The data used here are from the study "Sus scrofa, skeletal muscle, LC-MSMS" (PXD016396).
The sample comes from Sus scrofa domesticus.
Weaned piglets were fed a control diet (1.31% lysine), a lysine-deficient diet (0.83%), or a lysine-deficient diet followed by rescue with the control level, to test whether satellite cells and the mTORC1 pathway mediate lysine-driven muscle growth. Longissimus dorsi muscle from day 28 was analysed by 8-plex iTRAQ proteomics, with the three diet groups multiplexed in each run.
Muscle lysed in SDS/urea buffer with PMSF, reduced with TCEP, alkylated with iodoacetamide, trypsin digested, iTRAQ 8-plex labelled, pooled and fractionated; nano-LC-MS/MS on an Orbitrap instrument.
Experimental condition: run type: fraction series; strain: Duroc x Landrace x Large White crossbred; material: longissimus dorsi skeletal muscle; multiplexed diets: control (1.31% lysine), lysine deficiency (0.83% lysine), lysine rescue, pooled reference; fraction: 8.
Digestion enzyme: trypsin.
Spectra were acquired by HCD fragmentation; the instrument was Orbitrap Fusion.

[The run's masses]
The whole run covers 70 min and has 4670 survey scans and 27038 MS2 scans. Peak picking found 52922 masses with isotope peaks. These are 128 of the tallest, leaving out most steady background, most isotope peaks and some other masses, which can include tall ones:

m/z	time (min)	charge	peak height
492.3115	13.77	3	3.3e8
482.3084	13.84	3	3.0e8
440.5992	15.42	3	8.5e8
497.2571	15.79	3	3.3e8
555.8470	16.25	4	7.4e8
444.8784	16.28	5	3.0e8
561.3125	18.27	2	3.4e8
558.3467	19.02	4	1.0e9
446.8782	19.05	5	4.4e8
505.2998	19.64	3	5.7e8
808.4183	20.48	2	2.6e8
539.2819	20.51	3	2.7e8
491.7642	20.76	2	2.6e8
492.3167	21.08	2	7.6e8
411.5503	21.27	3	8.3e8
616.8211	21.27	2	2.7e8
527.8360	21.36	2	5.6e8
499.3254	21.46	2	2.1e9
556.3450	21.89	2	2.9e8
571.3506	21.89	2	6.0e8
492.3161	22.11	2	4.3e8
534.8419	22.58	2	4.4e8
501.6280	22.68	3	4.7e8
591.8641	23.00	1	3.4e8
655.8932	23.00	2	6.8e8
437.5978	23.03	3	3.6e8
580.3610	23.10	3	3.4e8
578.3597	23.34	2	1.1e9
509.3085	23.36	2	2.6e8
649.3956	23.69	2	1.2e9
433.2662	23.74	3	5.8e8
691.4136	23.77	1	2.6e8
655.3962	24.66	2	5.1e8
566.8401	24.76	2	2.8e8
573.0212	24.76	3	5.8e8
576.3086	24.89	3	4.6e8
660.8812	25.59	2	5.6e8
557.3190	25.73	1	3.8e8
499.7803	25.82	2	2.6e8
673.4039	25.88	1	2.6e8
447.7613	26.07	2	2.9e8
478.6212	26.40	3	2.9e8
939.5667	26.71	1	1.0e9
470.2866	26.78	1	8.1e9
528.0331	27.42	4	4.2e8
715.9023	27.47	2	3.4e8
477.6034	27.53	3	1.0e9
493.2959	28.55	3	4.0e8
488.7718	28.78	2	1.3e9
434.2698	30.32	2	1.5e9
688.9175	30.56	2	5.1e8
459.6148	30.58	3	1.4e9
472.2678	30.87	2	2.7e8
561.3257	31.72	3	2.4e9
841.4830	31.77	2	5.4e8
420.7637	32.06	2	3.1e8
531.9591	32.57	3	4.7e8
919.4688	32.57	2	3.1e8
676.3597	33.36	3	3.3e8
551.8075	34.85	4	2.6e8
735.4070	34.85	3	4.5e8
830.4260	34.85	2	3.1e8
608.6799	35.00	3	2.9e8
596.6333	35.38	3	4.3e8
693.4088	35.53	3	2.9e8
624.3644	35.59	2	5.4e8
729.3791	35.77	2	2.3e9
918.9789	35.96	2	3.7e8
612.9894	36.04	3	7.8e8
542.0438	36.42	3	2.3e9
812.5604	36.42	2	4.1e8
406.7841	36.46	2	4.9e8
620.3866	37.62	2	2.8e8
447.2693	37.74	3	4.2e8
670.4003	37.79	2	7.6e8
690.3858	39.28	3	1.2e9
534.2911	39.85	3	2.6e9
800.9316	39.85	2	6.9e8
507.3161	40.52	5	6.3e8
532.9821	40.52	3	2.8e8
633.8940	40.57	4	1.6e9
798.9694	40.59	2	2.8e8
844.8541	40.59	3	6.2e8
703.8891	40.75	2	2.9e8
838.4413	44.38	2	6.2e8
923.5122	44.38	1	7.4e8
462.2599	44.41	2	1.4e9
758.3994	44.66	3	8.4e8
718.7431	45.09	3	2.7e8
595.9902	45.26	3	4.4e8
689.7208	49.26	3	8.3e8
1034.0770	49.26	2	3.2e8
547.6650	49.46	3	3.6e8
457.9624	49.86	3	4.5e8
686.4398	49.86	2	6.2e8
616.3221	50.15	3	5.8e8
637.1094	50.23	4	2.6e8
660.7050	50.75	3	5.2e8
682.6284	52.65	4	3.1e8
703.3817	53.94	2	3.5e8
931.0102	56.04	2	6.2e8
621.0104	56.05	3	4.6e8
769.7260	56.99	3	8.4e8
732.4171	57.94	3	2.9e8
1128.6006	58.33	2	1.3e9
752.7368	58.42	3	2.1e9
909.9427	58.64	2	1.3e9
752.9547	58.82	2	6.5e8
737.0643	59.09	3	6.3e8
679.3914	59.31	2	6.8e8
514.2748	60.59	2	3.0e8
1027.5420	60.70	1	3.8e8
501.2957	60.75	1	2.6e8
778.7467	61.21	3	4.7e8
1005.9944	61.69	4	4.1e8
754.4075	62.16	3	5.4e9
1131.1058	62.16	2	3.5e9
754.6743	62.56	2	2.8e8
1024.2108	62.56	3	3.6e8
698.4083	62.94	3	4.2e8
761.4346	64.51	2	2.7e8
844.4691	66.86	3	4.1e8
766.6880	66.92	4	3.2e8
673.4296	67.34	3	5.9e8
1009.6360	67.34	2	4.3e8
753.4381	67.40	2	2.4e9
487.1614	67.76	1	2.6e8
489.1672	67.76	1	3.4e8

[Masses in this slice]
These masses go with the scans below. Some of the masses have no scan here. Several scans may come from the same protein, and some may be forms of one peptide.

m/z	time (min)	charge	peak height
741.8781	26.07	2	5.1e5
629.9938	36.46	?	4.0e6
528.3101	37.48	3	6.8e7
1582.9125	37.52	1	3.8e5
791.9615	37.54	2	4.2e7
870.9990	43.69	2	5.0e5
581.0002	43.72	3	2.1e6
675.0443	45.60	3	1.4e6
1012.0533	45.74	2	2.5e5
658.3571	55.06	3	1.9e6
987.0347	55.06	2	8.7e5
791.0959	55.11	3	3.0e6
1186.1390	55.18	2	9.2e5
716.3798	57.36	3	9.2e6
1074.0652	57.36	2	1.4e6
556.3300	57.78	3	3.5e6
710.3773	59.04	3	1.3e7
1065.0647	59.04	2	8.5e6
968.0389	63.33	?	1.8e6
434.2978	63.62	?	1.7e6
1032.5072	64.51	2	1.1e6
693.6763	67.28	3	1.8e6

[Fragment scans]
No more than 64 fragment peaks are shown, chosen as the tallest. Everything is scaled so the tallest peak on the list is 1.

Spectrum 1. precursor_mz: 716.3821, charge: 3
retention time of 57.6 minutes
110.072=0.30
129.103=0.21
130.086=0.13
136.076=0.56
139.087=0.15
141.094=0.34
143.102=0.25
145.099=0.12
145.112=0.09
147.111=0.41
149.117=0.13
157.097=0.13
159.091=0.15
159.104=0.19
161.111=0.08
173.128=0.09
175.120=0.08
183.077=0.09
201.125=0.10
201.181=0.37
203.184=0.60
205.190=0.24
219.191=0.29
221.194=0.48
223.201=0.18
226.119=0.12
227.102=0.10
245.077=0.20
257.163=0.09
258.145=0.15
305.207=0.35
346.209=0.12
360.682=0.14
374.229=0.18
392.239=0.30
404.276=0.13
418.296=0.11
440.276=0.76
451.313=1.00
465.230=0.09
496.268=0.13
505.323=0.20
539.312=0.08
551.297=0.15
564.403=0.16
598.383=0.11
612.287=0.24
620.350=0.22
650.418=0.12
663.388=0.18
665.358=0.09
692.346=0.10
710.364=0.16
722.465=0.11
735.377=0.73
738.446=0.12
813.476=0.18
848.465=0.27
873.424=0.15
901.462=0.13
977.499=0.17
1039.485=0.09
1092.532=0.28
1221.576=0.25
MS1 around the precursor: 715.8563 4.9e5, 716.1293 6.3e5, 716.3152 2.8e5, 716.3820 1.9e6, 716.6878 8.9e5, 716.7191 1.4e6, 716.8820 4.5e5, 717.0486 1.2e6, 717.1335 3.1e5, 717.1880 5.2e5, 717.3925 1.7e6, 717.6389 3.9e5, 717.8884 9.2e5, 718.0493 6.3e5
Candidate sequences:
- [iTRAQ8plex]-SIDDLEDELYAQK[iTRAQ8plex] - 99%
Source protein: Tropomyosin alpha-1 chain (TPM1, P42639)
Matched peaks: y1 (451.31), y3 (650.42), y4 (813.48), b1 (392.24), b2 (505.32), b3 (620.35), b4 (735.38), b5 (848.47), b6 (977.50), b7 (1092.53), b8 (1221.58), p-H2O(3+) (710.36), imm Y (136.08)

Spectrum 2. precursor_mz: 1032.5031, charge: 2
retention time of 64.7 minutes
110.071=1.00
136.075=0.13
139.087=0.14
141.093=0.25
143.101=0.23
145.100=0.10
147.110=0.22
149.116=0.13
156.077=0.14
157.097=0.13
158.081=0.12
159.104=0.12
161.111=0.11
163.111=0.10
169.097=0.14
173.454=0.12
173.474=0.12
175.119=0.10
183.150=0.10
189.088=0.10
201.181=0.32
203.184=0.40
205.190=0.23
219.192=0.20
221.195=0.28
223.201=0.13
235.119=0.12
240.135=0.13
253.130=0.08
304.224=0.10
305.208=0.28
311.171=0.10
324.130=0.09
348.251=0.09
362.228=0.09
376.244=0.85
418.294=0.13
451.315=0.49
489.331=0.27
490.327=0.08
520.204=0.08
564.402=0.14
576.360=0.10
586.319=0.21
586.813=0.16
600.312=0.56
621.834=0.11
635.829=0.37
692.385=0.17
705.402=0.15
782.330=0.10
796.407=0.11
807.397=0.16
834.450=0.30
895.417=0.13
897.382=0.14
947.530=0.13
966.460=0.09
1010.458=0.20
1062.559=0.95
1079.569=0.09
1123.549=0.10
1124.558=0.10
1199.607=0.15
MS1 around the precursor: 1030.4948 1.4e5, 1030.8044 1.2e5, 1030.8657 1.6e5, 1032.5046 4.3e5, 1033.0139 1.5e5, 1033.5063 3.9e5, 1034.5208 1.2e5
Candidate sequences:
- [iTRAQ8plex]-AISEELDHALN[Deamidated]DMTSI - 95%
Source protein: Tropomyosin alpha-1 chain (TPM1, P42639) (or a close relative)
Matched peaks: b1 (376.24), b2 (489.33), b3 (576.36), b4 (705.40), b5 (834.45), b6 (947.53), b7 (1062.56), b8 (1199.61), b8(2+) (600.31), b9(2+) (635.83), b10(2+) (692.39), b12(2+) (807.40), a1 (348.25), int. TS (189.09), int. DHA (324.13), imm H (110.07), whole tag (305.21)

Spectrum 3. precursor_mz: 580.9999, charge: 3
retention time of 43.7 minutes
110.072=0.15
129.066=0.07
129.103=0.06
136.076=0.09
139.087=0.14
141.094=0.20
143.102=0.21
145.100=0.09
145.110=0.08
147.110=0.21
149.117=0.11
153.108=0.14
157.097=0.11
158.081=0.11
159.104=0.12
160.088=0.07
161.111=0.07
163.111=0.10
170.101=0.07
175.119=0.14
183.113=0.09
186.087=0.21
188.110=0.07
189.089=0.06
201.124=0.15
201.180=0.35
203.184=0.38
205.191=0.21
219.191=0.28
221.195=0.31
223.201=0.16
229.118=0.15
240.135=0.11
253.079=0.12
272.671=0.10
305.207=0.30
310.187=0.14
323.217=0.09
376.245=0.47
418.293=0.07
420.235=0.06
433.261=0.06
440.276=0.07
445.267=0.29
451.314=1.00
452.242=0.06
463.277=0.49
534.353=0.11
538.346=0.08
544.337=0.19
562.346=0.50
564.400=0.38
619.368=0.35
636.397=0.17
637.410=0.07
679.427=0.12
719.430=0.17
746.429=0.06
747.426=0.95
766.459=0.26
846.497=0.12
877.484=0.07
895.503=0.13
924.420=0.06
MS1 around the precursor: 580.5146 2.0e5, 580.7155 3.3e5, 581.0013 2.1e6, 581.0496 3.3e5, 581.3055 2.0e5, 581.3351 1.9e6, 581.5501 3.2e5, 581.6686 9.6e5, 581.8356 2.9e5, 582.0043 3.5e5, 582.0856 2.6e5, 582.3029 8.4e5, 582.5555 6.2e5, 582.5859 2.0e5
Candidate sequences:
- [iTRAQ8plex]-ASVGQVESDLK[iTRAQ8plex] - 99%
Source protein: Cytoskeleton-associated protein 4 (A0A480YZR2)
Matched peaks: y1 (451.31), y2 (564.40), y3 (679.43), y4 (766.46), y5 (895.50), b1 (376.25), b2 (463.28), b3 (562.35), b4 (619.37), b5 (747.43), b6 (846.50), y5-H2O (877.48), b2-H2O (445.27), b3-H2O (544.34), a3 (534.35), a5 (719.43), int. VG-CO (129.10), int. VG (157.10), int. GQ (186.09), int. VE-CO (201.12), int. VE (229.12)

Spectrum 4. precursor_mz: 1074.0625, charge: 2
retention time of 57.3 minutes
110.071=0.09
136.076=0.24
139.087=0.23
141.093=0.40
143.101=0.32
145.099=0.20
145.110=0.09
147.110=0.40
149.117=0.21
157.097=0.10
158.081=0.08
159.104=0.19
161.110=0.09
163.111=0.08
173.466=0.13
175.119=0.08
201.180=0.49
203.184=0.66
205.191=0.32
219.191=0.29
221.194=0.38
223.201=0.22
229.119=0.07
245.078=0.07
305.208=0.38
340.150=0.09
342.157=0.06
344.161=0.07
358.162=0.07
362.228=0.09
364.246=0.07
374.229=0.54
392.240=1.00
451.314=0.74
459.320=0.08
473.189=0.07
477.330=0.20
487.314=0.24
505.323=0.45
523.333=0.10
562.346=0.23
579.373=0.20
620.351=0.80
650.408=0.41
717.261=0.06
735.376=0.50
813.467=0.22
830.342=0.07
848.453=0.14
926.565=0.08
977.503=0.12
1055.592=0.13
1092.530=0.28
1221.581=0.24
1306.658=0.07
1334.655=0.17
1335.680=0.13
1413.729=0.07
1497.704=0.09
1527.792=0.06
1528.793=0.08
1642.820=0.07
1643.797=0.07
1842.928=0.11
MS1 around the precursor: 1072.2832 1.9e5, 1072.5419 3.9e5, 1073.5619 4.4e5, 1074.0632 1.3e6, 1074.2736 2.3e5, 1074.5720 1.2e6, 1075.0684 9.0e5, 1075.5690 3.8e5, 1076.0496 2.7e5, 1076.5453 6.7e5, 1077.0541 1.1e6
The same neutral mass as scan 1, in a different charge state and at about the same time. The peaks in common include scan 1's b4, b5, b6, b7, b8, y1, y3 and y4.
Candidate sequences:
- [iTRAQ8plex]-SIDDLEDELYAQK[iTRAQ8plex] - 99%
Source protein: Tropomyosin alpha-1 chain (TPM1, P42639)
Matched peaks: y1 (451.31), y2 (579.37), y3 (650.41), y4 (813.47), y5 (926.57), y6 (1055.59), y10 (1527.79), y11 (1642.82), b1 (392.24), b2 (505.32), b3 (620.35), b4 (735.38), b5 (848.45), b6 (977.50), b7 (1092.53), b8 (1221.58), b9 (1334.66), b10 (1497.70), y2-NH3 (562.35), b2-H2O (487.31), a1 (364.25), a2 (477.33), a9 (1306.66), int. ID (229.12), imm Y (136.08), whole tag (305.21), y10+i (1528.79)

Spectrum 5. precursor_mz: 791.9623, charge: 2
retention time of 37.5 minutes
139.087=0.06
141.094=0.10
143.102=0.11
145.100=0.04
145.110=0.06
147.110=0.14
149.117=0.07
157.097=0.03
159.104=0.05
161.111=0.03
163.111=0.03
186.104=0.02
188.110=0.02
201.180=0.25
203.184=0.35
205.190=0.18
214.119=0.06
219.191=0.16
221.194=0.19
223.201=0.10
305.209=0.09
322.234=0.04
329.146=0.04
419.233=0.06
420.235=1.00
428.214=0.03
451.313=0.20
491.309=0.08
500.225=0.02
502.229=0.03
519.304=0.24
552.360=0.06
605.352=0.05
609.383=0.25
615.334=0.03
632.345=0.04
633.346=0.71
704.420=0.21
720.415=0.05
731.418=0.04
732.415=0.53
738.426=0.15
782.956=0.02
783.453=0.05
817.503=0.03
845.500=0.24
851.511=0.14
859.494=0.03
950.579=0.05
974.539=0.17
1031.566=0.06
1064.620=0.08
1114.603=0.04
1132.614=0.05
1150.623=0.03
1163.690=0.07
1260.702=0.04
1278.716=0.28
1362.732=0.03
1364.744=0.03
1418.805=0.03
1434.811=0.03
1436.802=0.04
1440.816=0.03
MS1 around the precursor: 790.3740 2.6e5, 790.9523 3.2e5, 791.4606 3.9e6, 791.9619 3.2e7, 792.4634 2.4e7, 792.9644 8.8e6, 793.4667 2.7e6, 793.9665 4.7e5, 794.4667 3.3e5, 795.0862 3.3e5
Candidate sequences:
- [iTRAQ8plex]-DVNVIEGTK[iTRAQ8plex] - 99%
Source protein: a variant or close relative of Titin (A0A480SN35)
Matched peaks: y1 (451.31), y2 (552.36), y3 (609.38), y4 (738.43), y5 (851.51), y6 (950.58), y7 (1064.62), y8 (1163.69), b1 (420.24), b2 (519.30), b3 (633.35), b4 (732.42), b5 (845.50), b6 (974.54), b7 (1031.57), b8 (1132.61), y4-H2O (720.42), b3-H2O (615.33), b8-H2O (1114.60), a2 (491.31), a3 (605.35), a4 (704.42), a5 (817.50), p-H2O(2+) (782.96), p-NH3(2+) (783.45), int. VN (214.12), whole tag (305.21)

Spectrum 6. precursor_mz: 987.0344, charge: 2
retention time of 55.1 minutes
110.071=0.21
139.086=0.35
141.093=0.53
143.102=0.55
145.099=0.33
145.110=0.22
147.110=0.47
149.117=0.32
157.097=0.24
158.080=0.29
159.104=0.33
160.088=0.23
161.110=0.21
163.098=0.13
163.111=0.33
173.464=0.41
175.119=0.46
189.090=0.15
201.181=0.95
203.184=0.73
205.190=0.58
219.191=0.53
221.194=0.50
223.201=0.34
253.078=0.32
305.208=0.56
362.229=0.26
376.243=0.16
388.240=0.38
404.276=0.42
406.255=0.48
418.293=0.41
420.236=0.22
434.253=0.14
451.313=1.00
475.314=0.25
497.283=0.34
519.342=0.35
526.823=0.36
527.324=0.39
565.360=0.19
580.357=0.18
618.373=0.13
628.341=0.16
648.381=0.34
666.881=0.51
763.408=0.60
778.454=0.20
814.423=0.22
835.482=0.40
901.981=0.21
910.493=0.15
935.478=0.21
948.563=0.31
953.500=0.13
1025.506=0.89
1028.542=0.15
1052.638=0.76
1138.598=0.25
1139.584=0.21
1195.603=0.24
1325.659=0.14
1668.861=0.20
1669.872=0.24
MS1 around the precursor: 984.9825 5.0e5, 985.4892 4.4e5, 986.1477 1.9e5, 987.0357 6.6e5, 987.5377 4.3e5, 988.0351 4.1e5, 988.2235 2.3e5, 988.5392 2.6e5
Candidate sequences:
- [iTRAQ8plex]-TLEDFDLGPTEK[iTRAQ8plex] - 99%
Source protein: Citramalyl-CoA lyase, mitochondrial (A0A480Y411)
Matched peaks: y1 (451.31), y2 (580.36), y4 (778.45), y5 (835.48), y6 (948.56), y9 (1325.66), b1 (406.26), b2 (519.34), b3 (648.38), b4 (763.41), b5 (910.49), b6 (1025.51), b7 (1138.60), b8 (1195.60)

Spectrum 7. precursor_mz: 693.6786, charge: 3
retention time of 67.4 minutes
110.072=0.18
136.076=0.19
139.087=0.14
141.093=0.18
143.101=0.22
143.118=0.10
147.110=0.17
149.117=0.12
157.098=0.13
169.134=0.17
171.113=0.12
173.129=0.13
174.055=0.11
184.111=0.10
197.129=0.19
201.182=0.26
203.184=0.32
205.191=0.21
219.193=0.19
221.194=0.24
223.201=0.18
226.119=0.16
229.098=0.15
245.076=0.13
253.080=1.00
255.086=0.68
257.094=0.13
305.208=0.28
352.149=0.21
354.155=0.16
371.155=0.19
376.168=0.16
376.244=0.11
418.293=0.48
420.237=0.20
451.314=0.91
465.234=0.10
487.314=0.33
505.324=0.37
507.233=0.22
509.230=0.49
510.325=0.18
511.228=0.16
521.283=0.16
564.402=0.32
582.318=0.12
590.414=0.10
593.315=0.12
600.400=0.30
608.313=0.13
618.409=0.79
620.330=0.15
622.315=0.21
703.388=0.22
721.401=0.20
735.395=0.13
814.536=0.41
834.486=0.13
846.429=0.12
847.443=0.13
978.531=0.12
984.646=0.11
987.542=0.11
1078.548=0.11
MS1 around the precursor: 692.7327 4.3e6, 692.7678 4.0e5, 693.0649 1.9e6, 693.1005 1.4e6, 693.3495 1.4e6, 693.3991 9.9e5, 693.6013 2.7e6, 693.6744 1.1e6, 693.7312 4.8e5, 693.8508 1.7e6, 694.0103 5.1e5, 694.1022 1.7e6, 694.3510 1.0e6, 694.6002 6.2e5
Candidate sequences: no peptide assigned

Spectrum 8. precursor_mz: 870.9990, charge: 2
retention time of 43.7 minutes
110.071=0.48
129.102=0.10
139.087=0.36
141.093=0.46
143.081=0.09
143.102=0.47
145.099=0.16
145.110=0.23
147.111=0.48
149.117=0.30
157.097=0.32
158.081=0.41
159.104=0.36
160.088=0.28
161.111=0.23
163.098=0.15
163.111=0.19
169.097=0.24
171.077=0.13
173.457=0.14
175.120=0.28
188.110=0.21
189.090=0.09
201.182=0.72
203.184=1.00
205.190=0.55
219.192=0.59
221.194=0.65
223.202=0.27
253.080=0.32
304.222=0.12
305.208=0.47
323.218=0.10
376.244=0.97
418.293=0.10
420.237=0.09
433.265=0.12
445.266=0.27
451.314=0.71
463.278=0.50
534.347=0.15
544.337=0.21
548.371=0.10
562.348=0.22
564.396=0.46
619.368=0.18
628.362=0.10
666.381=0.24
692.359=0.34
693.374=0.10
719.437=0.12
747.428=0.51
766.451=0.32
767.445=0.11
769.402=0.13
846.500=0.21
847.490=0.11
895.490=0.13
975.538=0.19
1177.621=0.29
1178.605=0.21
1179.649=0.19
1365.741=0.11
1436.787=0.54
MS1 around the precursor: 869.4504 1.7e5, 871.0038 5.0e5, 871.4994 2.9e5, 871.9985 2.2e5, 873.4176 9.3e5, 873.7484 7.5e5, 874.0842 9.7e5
The same neutral mass as scan 3, in a different charge state and at about the same time. The peaks in common include that scan's b3, b4, b5, b6, y1, y2, y4 and y5.
Candidate sequences:
- [iTRAQ8plex]-ASVGQVESDLK[iTRAQ8plex] - 99%
Source protein: Cytoskeleton-associated protein 4 (A0A480YZR2)
Matched peaks: y1 (451.31), y2 (564.40), y4 (766.45), y5 (895.49), y8 (1179.65), y10 (1365.74), b1 (376.24), b2 (463.28), b3 (562.35), b4 (619.37), b5 (747.43), b6 (846.50), b7 (975.54), b9 (1177.62), b2-H2O (445.27), b3-H2O (544.34), a3 (534.35), whole tag (305.21)

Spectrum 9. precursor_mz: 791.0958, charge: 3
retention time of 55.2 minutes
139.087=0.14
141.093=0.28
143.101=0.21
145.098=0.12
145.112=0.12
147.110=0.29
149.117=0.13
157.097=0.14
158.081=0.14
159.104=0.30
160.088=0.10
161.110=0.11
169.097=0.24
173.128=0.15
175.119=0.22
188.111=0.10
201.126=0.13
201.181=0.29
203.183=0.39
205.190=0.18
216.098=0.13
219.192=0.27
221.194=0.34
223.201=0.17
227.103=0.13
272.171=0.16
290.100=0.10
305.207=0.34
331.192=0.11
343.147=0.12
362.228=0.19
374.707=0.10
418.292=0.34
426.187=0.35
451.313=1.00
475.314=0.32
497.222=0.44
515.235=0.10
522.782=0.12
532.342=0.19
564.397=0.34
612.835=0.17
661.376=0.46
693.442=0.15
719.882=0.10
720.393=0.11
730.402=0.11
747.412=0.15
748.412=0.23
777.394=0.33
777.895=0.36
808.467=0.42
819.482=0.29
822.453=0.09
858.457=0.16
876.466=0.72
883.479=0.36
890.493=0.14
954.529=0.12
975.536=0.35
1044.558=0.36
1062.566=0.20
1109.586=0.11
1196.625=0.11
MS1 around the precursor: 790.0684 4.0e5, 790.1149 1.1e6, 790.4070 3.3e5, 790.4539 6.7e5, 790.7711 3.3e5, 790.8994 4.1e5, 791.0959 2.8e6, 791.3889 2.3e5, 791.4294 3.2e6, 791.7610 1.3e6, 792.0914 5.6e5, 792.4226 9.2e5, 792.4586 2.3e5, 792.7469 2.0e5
Candidate sequences:
- [iTRAQ8plex]-GLGESQVSLSSDVDELK[iTRAQ8plex] - 99%
Source protein: Cytoskeleton-associated protein 4 (A0A480YZR2)
Matched peaks: y1 (451.31), y2 (564.40), y3 (693.44), y4 (808.47), y7 (1109.59), y8 (1196.63), b1 (362.23), b2 (475.31), b3 (532.34), b4 (661.38), b5 (748.41), b6 (876.47), b7 (975.54), b8 (1062.57), b5-H2O (730.40), b6-H2O (858.46), b8-H2O (1044.56)

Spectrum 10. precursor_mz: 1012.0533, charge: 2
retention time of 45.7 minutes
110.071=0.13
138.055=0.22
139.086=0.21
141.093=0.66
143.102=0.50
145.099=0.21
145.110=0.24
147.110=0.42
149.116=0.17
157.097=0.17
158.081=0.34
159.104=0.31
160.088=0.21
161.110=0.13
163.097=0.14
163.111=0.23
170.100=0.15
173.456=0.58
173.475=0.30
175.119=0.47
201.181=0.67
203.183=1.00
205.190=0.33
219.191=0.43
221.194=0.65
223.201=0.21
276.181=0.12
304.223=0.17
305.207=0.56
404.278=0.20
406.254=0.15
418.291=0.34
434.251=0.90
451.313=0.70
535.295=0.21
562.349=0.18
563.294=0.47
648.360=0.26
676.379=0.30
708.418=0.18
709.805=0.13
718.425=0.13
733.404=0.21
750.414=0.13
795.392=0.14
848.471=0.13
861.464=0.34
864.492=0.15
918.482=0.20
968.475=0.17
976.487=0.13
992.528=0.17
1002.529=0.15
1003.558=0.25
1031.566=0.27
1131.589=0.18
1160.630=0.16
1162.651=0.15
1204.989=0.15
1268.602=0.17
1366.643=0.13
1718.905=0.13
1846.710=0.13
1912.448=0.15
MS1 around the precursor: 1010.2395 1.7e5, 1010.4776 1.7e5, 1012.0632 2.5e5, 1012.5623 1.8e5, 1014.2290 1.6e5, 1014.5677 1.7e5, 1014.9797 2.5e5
Candidate sequences:
- [iTRAQ8plex]-EELGQGLQGVEQK[iTRAQ8plex] - 90%
Source protein: Cytoskeleton-associated protein 4 (A0A480YZR2)
Matched peaks: y1 (451.31), y3 (708.42), y5 (864.49), y8 (1162.65), b1 (434.25), b2 (563.29), b3 (676.38), b4 (733.40), b5 (861.46), b6 (918.48), b7 (1031.57), y2-NH3 (562.35), a1 (406.25), a2 (535.30), p-NH3(2+) (1003.56)

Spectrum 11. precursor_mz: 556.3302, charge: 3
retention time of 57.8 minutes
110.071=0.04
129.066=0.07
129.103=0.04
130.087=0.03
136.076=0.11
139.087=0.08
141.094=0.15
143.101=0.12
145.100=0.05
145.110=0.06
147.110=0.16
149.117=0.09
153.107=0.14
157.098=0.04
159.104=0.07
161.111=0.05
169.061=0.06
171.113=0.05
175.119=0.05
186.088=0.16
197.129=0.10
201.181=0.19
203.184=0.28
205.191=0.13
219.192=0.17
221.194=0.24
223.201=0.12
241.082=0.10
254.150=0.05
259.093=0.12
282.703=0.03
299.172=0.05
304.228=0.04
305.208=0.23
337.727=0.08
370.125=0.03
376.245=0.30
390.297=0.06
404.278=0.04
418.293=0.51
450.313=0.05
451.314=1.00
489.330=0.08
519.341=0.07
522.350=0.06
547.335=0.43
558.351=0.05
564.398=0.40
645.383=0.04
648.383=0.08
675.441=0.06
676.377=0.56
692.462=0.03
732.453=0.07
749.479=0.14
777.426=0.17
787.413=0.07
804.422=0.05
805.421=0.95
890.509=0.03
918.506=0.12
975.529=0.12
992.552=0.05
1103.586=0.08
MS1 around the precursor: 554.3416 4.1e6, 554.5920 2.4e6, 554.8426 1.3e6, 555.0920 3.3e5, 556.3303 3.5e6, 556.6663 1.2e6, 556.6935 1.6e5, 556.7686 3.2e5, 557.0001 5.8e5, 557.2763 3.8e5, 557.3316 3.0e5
Candidate sequences:
- [iTRAQ8plex]-LEEELGQLK[iTRAQ8plex] - 99%
Source protein: Cytoskeleton-associated protein 4 (A0A480YZR2)
Matched peaks: y1 (451.31), y2 (564.40), y2(2+) (282.70), y3 (692.46), y4 (749.48), b1 (418.29), b2 (547.34), b3 (676.38), b4 (805.42), b5 (918.51), b6 (975.53), b7 (1103.59), y3-NH3 (675.44), y4-NH3 (732.45), b4-H2O (787.41), a1 (390.30), a2 (519.34), a3 (648.38), a4 (777.43), a5 (890.51), int. LG (171.11), int. GQ (186.09), int. EE-H2O (241.08), int. EE (259.09), int. LGQ (299.17)

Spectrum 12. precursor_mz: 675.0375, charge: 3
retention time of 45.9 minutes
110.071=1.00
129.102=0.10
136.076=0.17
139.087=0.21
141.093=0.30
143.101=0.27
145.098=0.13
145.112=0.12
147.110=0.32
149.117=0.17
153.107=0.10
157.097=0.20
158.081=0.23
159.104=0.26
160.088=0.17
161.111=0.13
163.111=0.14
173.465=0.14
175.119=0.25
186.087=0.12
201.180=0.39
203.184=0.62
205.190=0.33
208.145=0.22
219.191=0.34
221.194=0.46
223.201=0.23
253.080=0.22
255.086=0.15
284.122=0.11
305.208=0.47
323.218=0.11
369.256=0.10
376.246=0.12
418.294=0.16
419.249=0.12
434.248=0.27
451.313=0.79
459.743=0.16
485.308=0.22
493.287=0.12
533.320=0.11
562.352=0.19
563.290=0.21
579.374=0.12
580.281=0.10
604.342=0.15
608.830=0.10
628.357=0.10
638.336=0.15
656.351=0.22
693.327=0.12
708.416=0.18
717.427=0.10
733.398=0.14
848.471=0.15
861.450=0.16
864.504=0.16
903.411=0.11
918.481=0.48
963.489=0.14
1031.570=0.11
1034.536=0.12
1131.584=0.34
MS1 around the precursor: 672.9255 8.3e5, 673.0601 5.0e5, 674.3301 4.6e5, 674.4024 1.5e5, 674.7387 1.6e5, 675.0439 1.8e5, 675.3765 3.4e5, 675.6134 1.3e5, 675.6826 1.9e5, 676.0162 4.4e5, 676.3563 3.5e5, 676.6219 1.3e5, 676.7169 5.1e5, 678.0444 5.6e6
The same neutral mass as scan 10, at another charge and at about the same time. Shared peaks include that scan's b2, b4, b5, b6, b7, y1, y3 and y5.
Candidate sequences:
- [iTRAQ8plex]-EELGQGLQGVEQK[iTRAQ8plex] - 90%
Source protein: Cytoskeleton-associated protein 4 (A0A480YZR2)
Matched peaks: y1 (451.31), y2 (579.37), y3 (708.42), y5 (864.50), b1 (434.25), b2 (563.29), b4 (733.40), b5 (861.45), b6 (918.48), b7 (1031.57), y2-NH3 (562.35)

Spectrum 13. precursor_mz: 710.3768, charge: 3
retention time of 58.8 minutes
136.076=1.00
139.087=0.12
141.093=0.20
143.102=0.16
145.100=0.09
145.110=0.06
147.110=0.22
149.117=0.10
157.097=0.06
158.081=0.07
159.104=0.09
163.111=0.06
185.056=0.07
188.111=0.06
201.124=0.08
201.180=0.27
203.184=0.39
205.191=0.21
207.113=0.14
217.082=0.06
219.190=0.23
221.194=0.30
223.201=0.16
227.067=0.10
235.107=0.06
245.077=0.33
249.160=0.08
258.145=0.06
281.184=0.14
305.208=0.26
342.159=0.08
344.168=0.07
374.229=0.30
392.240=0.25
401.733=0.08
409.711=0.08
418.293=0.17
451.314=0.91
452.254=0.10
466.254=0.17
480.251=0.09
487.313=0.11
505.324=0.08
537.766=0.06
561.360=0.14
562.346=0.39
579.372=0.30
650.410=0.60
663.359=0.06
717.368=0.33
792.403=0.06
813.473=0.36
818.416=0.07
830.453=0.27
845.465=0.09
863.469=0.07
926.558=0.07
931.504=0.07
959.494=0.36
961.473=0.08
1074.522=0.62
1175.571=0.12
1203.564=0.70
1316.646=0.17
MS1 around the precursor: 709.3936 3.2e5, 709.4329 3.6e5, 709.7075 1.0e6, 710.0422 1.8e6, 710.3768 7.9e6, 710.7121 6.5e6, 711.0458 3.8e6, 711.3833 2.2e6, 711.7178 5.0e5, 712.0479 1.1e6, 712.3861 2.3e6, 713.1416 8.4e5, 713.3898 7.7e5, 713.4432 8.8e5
Candidate sequences:
- [iTRAQ8plex]-SID[Dehydrated]DLEDELYAQK[iTRAQ8plex] - 45%
- [iTRAQ8plex]-SIDD[Dehydrated]LEDELYAQK[iTRAQ8plex] - 45%
- other - 10%
Source protein: Tropomyosin alpha-1 chain (TPM1, P42639)
Matched peaks under the best match: y1 (451.31), y2 (579.37), y3 (650.41), y4 (813.47), y5 (926.56), b1 (392.24), b2 (505.32), b4 (717.37), b5 (830.45), b6 (959.49), b7 (1074.52), b8 (1203.56), b9 (1316.65), y2-H2O (561.36), y2-NH3 (562.35), b2-H2O (487.31), a6 (931.50), a8 (1175.57), int. YA-CO (207.11), int. ED-CO (217.08), int. ED-H2O (227.07), int. YA (235.11), int. ED (245.08), imm Y (136.08)

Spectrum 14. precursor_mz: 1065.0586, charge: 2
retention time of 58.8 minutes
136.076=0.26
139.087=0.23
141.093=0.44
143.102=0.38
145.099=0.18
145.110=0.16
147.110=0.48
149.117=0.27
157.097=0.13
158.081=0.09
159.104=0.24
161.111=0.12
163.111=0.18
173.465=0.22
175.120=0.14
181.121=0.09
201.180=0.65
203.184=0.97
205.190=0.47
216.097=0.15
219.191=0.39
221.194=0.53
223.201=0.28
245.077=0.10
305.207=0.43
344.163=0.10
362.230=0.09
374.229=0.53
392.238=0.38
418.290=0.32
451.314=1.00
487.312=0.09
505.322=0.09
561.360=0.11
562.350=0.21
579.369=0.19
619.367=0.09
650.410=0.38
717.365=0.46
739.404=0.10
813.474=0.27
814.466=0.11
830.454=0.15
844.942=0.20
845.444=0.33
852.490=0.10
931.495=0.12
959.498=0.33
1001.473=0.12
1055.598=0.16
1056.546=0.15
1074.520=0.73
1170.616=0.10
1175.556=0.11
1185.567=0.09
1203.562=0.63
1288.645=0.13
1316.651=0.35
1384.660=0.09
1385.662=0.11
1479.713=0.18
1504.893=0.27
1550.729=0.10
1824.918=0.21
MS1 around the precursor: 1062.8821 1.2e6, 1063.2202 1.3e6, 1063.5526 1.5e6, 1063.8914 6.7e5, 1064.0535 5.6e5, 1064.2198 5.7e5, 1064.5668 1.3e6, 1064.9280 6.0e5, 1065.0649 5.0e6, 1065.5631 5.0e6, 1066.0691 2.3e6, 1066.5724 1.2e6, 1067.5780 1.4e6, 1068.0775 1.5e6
Candidate sequences:
- [iTRAQ8plex]-SID[Dehydrated]DLEDELYAQK[iTRAQ8plex] - 40%
- [iTRAQ8plex]-SIDD[Dehydrated]LEDELYAQK[iTRAQ8plex] - 40%
- [iTRAQ8plex]-S[Dehydrated]IDDLEDELYAQK[iTRAQ8plex] - 5%
Source protein: Tropomyosin alpha-1 chain (TPM1, P42639)
Matched peaks under the best match: y1 (451.31), y2 (579.37), y3 (650.41), y4 (813.47), y6 (1055.60), y7 (1170.62), b1 (392.24), b2 (505.32), b4 (717.37), b5 (830.45), b6 (959.50), b7 (1074.52), b8 (1203.56), b9 (1316.65), b10 (1479.71), b11 (1550.73), y2-H2O (561.36), y2-NH3 (562.35), b2-H2O (487.31), b8-H2O (1185.57), a6 (931.50), a9 (1288.65), p-NH3(2+) (1056.55), imm Y (136.08)

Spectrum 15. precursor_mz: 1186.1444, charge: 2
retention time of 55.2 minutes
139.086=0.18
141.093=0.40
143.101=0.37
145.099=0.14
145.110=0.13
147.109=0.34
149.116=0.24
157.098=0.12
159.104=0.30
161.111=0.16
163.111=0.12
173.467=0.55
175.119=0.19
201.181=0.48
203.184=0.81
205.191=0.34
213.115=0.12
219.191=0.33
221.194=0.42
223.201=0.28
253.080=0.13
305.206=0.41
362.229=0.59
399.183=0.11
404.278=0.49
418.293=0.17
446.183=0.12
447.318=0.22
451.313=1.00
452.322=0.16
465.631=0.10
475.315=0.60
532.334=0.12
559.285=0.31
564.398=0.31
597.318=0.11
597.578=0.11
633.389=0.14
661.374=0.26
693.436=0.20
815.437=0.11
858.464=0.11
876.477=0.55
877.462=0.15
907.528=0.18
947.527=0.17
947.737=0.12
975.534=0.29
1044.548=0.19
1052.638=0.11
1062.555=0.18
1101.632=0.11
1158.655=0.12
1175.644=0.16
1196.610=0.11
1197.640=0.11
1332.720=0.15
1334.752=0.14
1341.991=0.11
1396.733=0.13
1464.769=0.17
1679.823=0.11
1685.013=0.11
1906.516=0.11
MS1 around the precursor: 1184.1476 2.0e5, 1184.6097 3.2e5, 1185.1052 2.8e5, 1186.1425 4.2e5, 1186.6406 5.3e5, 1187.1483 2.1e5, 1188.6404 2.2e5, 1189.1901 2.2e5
The same neutral mass as scan 9, at another charge and at about the same time. The peaks in common include that scan's b4, b6, b7, b8, y1, y2, y3 and y8.
Candidate sequences:
- [iTRAQ8plex]-GLGESQVSLSSDVDELK[iTRAQ8plex] - 99%
Source protein: Cytoskeleton-associated protein 4 (A0A480YZR2)
Matched peaks: y1 (451.31), y2 (564.40), y3 (693.44), y5 (907.53), y8 (1196.61), y10 (1396.73), b1 (362.23), b2 (475.32), b3 (532.33), b4 (661.37), b6 (876.48), b7 (975.53), b8 (1062.56), b9 (1175.64), b6-H2O (858.46), b8-H2O (1044.55), a2 (447.32)

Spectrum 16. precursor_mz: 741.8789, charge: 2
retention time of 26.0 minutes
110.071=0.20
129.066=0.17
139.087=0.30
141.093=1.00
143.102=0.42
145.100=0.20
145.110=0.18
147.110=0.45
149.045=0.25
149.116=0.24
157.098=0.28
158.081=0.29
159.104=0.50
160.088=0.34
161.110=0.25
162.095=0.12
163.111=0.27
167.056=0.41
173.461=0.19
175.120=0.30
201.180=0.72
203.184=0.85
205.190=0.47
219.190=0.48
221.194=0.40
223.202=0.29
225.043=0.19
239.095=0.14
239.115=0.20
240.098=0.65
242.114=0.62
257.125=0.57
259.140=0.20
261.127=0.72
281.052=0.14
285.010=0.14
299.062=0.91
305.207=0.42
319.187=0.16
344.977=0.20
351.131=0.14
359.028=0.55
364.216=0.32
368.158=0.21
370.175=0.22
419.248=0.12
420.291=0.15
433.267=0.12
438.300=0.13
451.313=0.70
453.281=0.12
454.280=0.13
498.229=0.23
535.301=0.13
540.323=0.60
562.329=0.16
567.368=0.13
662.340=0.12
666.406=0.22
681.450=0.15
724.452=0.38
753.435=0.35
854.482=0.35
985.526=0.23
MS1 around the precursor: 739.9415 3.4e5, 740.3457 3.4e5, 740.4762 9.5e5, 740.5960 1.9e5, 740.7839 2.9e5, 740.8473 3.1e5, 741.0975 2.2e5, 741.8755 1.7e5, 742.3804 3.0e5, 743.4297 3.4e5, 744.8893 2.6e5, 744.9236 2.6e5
Candidate sequences:
- [Acetyl]-AQQQMTSSQK[iTRAQ8plex] - 90%
Source protein: E2 ubiquitin-conjugating enzyme (UBE2R2, A0A8D1N4T0)
Matched peaks: y1 (451.31), y3 (666.41), y4 (753.44), y5 (854.48), y6 (985.53), b2 (242.11), b3 (370.18), b4 (498.23)

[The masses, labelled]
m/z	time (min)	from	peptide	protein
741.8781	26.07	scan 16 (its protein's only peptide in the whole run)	[Acetyl]-AQQQMTSSQK[iTRAQ8plex]	UBE2R2 (rests on one peptide)
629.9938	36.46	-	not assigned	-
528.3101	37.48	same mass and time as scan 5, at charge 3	[iTRAQ8plex]-DVNVIEGTK[iTRAQ8plex]	a variant or close relative of Titin (A0A480SN35)
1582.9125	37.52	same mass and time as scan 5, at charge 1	[iTRAQ8plex]-DVNVIEGTK[iTRAQ8plex]	a variant or close relative of Titin (A0A480SN35)
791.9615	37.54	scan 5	[iTRAQ8plex]-DVNVIEGTK[iTRAQ8plex]	a variant or close relative of Titin (A0A480SN35)
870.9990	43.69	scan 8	[iTRAQ8plex]-ASVGQVESDLK[iTRAQ8plex]	Cytoskeleton-associated protein 4 (A0A480YZR2)
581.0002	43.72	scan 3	[iTRAQ8plex]-ASVGQVESDLK[iTRAQ8plex]	Cytoskeleton-associated protein 4 (A0A480YZR2)
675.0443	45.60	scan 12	[iTRAQ8plex]-EELGQGLQGVEQK[iTRAQ8plex]	Cytoskeleton-associated protein 4 (A0A480YZR2)
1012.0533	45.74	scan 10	[iTRAQ8plex]-EELGQGLQGVEQK[iTRAQ8plex]	Cytoskeleton-associated protein 4 (A0A480YZR2)
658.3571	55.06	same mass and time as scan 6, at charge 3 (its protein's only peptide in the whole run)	[iTRAQ8plex]-TLEDFDLGPTEK[iTRAQ8plex]	Citramalyl-CoA lyase, mitochondrial (A0A480Y411) (rests on one peptide)
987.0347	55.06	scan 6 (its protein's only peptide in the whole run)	[iTRAQ8plex]-TLEDFDLGPTEK[iTRAQ8plex]	Citramalyl-CoA lyase, mitochondrial (A0A480Y411) (rests on one peptide)
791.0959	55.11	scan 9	[iTRAQ8plex]-GLGESQVSLSSDVDELK[iTRAQ8plex]	Cytoskeleton-associated protein 4 (A0A480YZR2)
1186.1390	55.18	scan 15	[iTRAQ8plex]-GLGESQVSLSSDVDELK[iTRAQ8plex]	Cytoskeleton-associated protein 4 (A0A480YZR2)
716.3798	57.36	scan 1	[iTRAQ8plex]-SIDDLEDELYAQK[iTRAQ8plex]	TPM1
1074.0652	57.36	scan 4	[iTRAQ8plex]-SIDDLEDELYAQK[iTRAQ8plex]	TPM1
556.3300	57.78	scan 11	[iTRAQ8plex]-LEEELGQLK[iTRAQ8plex]	Cytoskeleton-associated protein 4 (A0A480YZR2)
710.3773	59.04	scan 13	[iTRAQ8plex]-SID[Dehydrated]DLEDELYAQK[iTRAQ8plex] (site uncertain)	TPM1
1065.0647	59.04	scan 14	[iTRAQ8plex]-SID[Dehydrated]DLEDELYAQK[iTRAQ8plex] (site uncertain)	TPM1
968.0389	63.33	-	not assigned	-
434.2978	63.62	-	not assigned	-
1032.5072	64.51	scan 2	[iTRAQ8plex]-AISEELDHALN[Deamidated]DMTSI	TPM1 (or a close relative)
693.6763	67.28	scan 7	not assigned	-

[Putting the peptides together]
- Scans 1, 2, 4, 13 and 14: 2 peptides of Tropomyosin alpha-1 chain (TPM1, P42639). These scans cover residues 252-264 and 269-284 of its 284 residues. 1 of the peptides could also come from a close relative.
- Scans 3, 8, 9, 10, 11, 12 and 15: 4 peptides of Cytoskeleton-associated protein 4 (A0A480YZR2). These scans cover residues 140-152, 364-372, 466-482 and 531-541 of its 592 residues.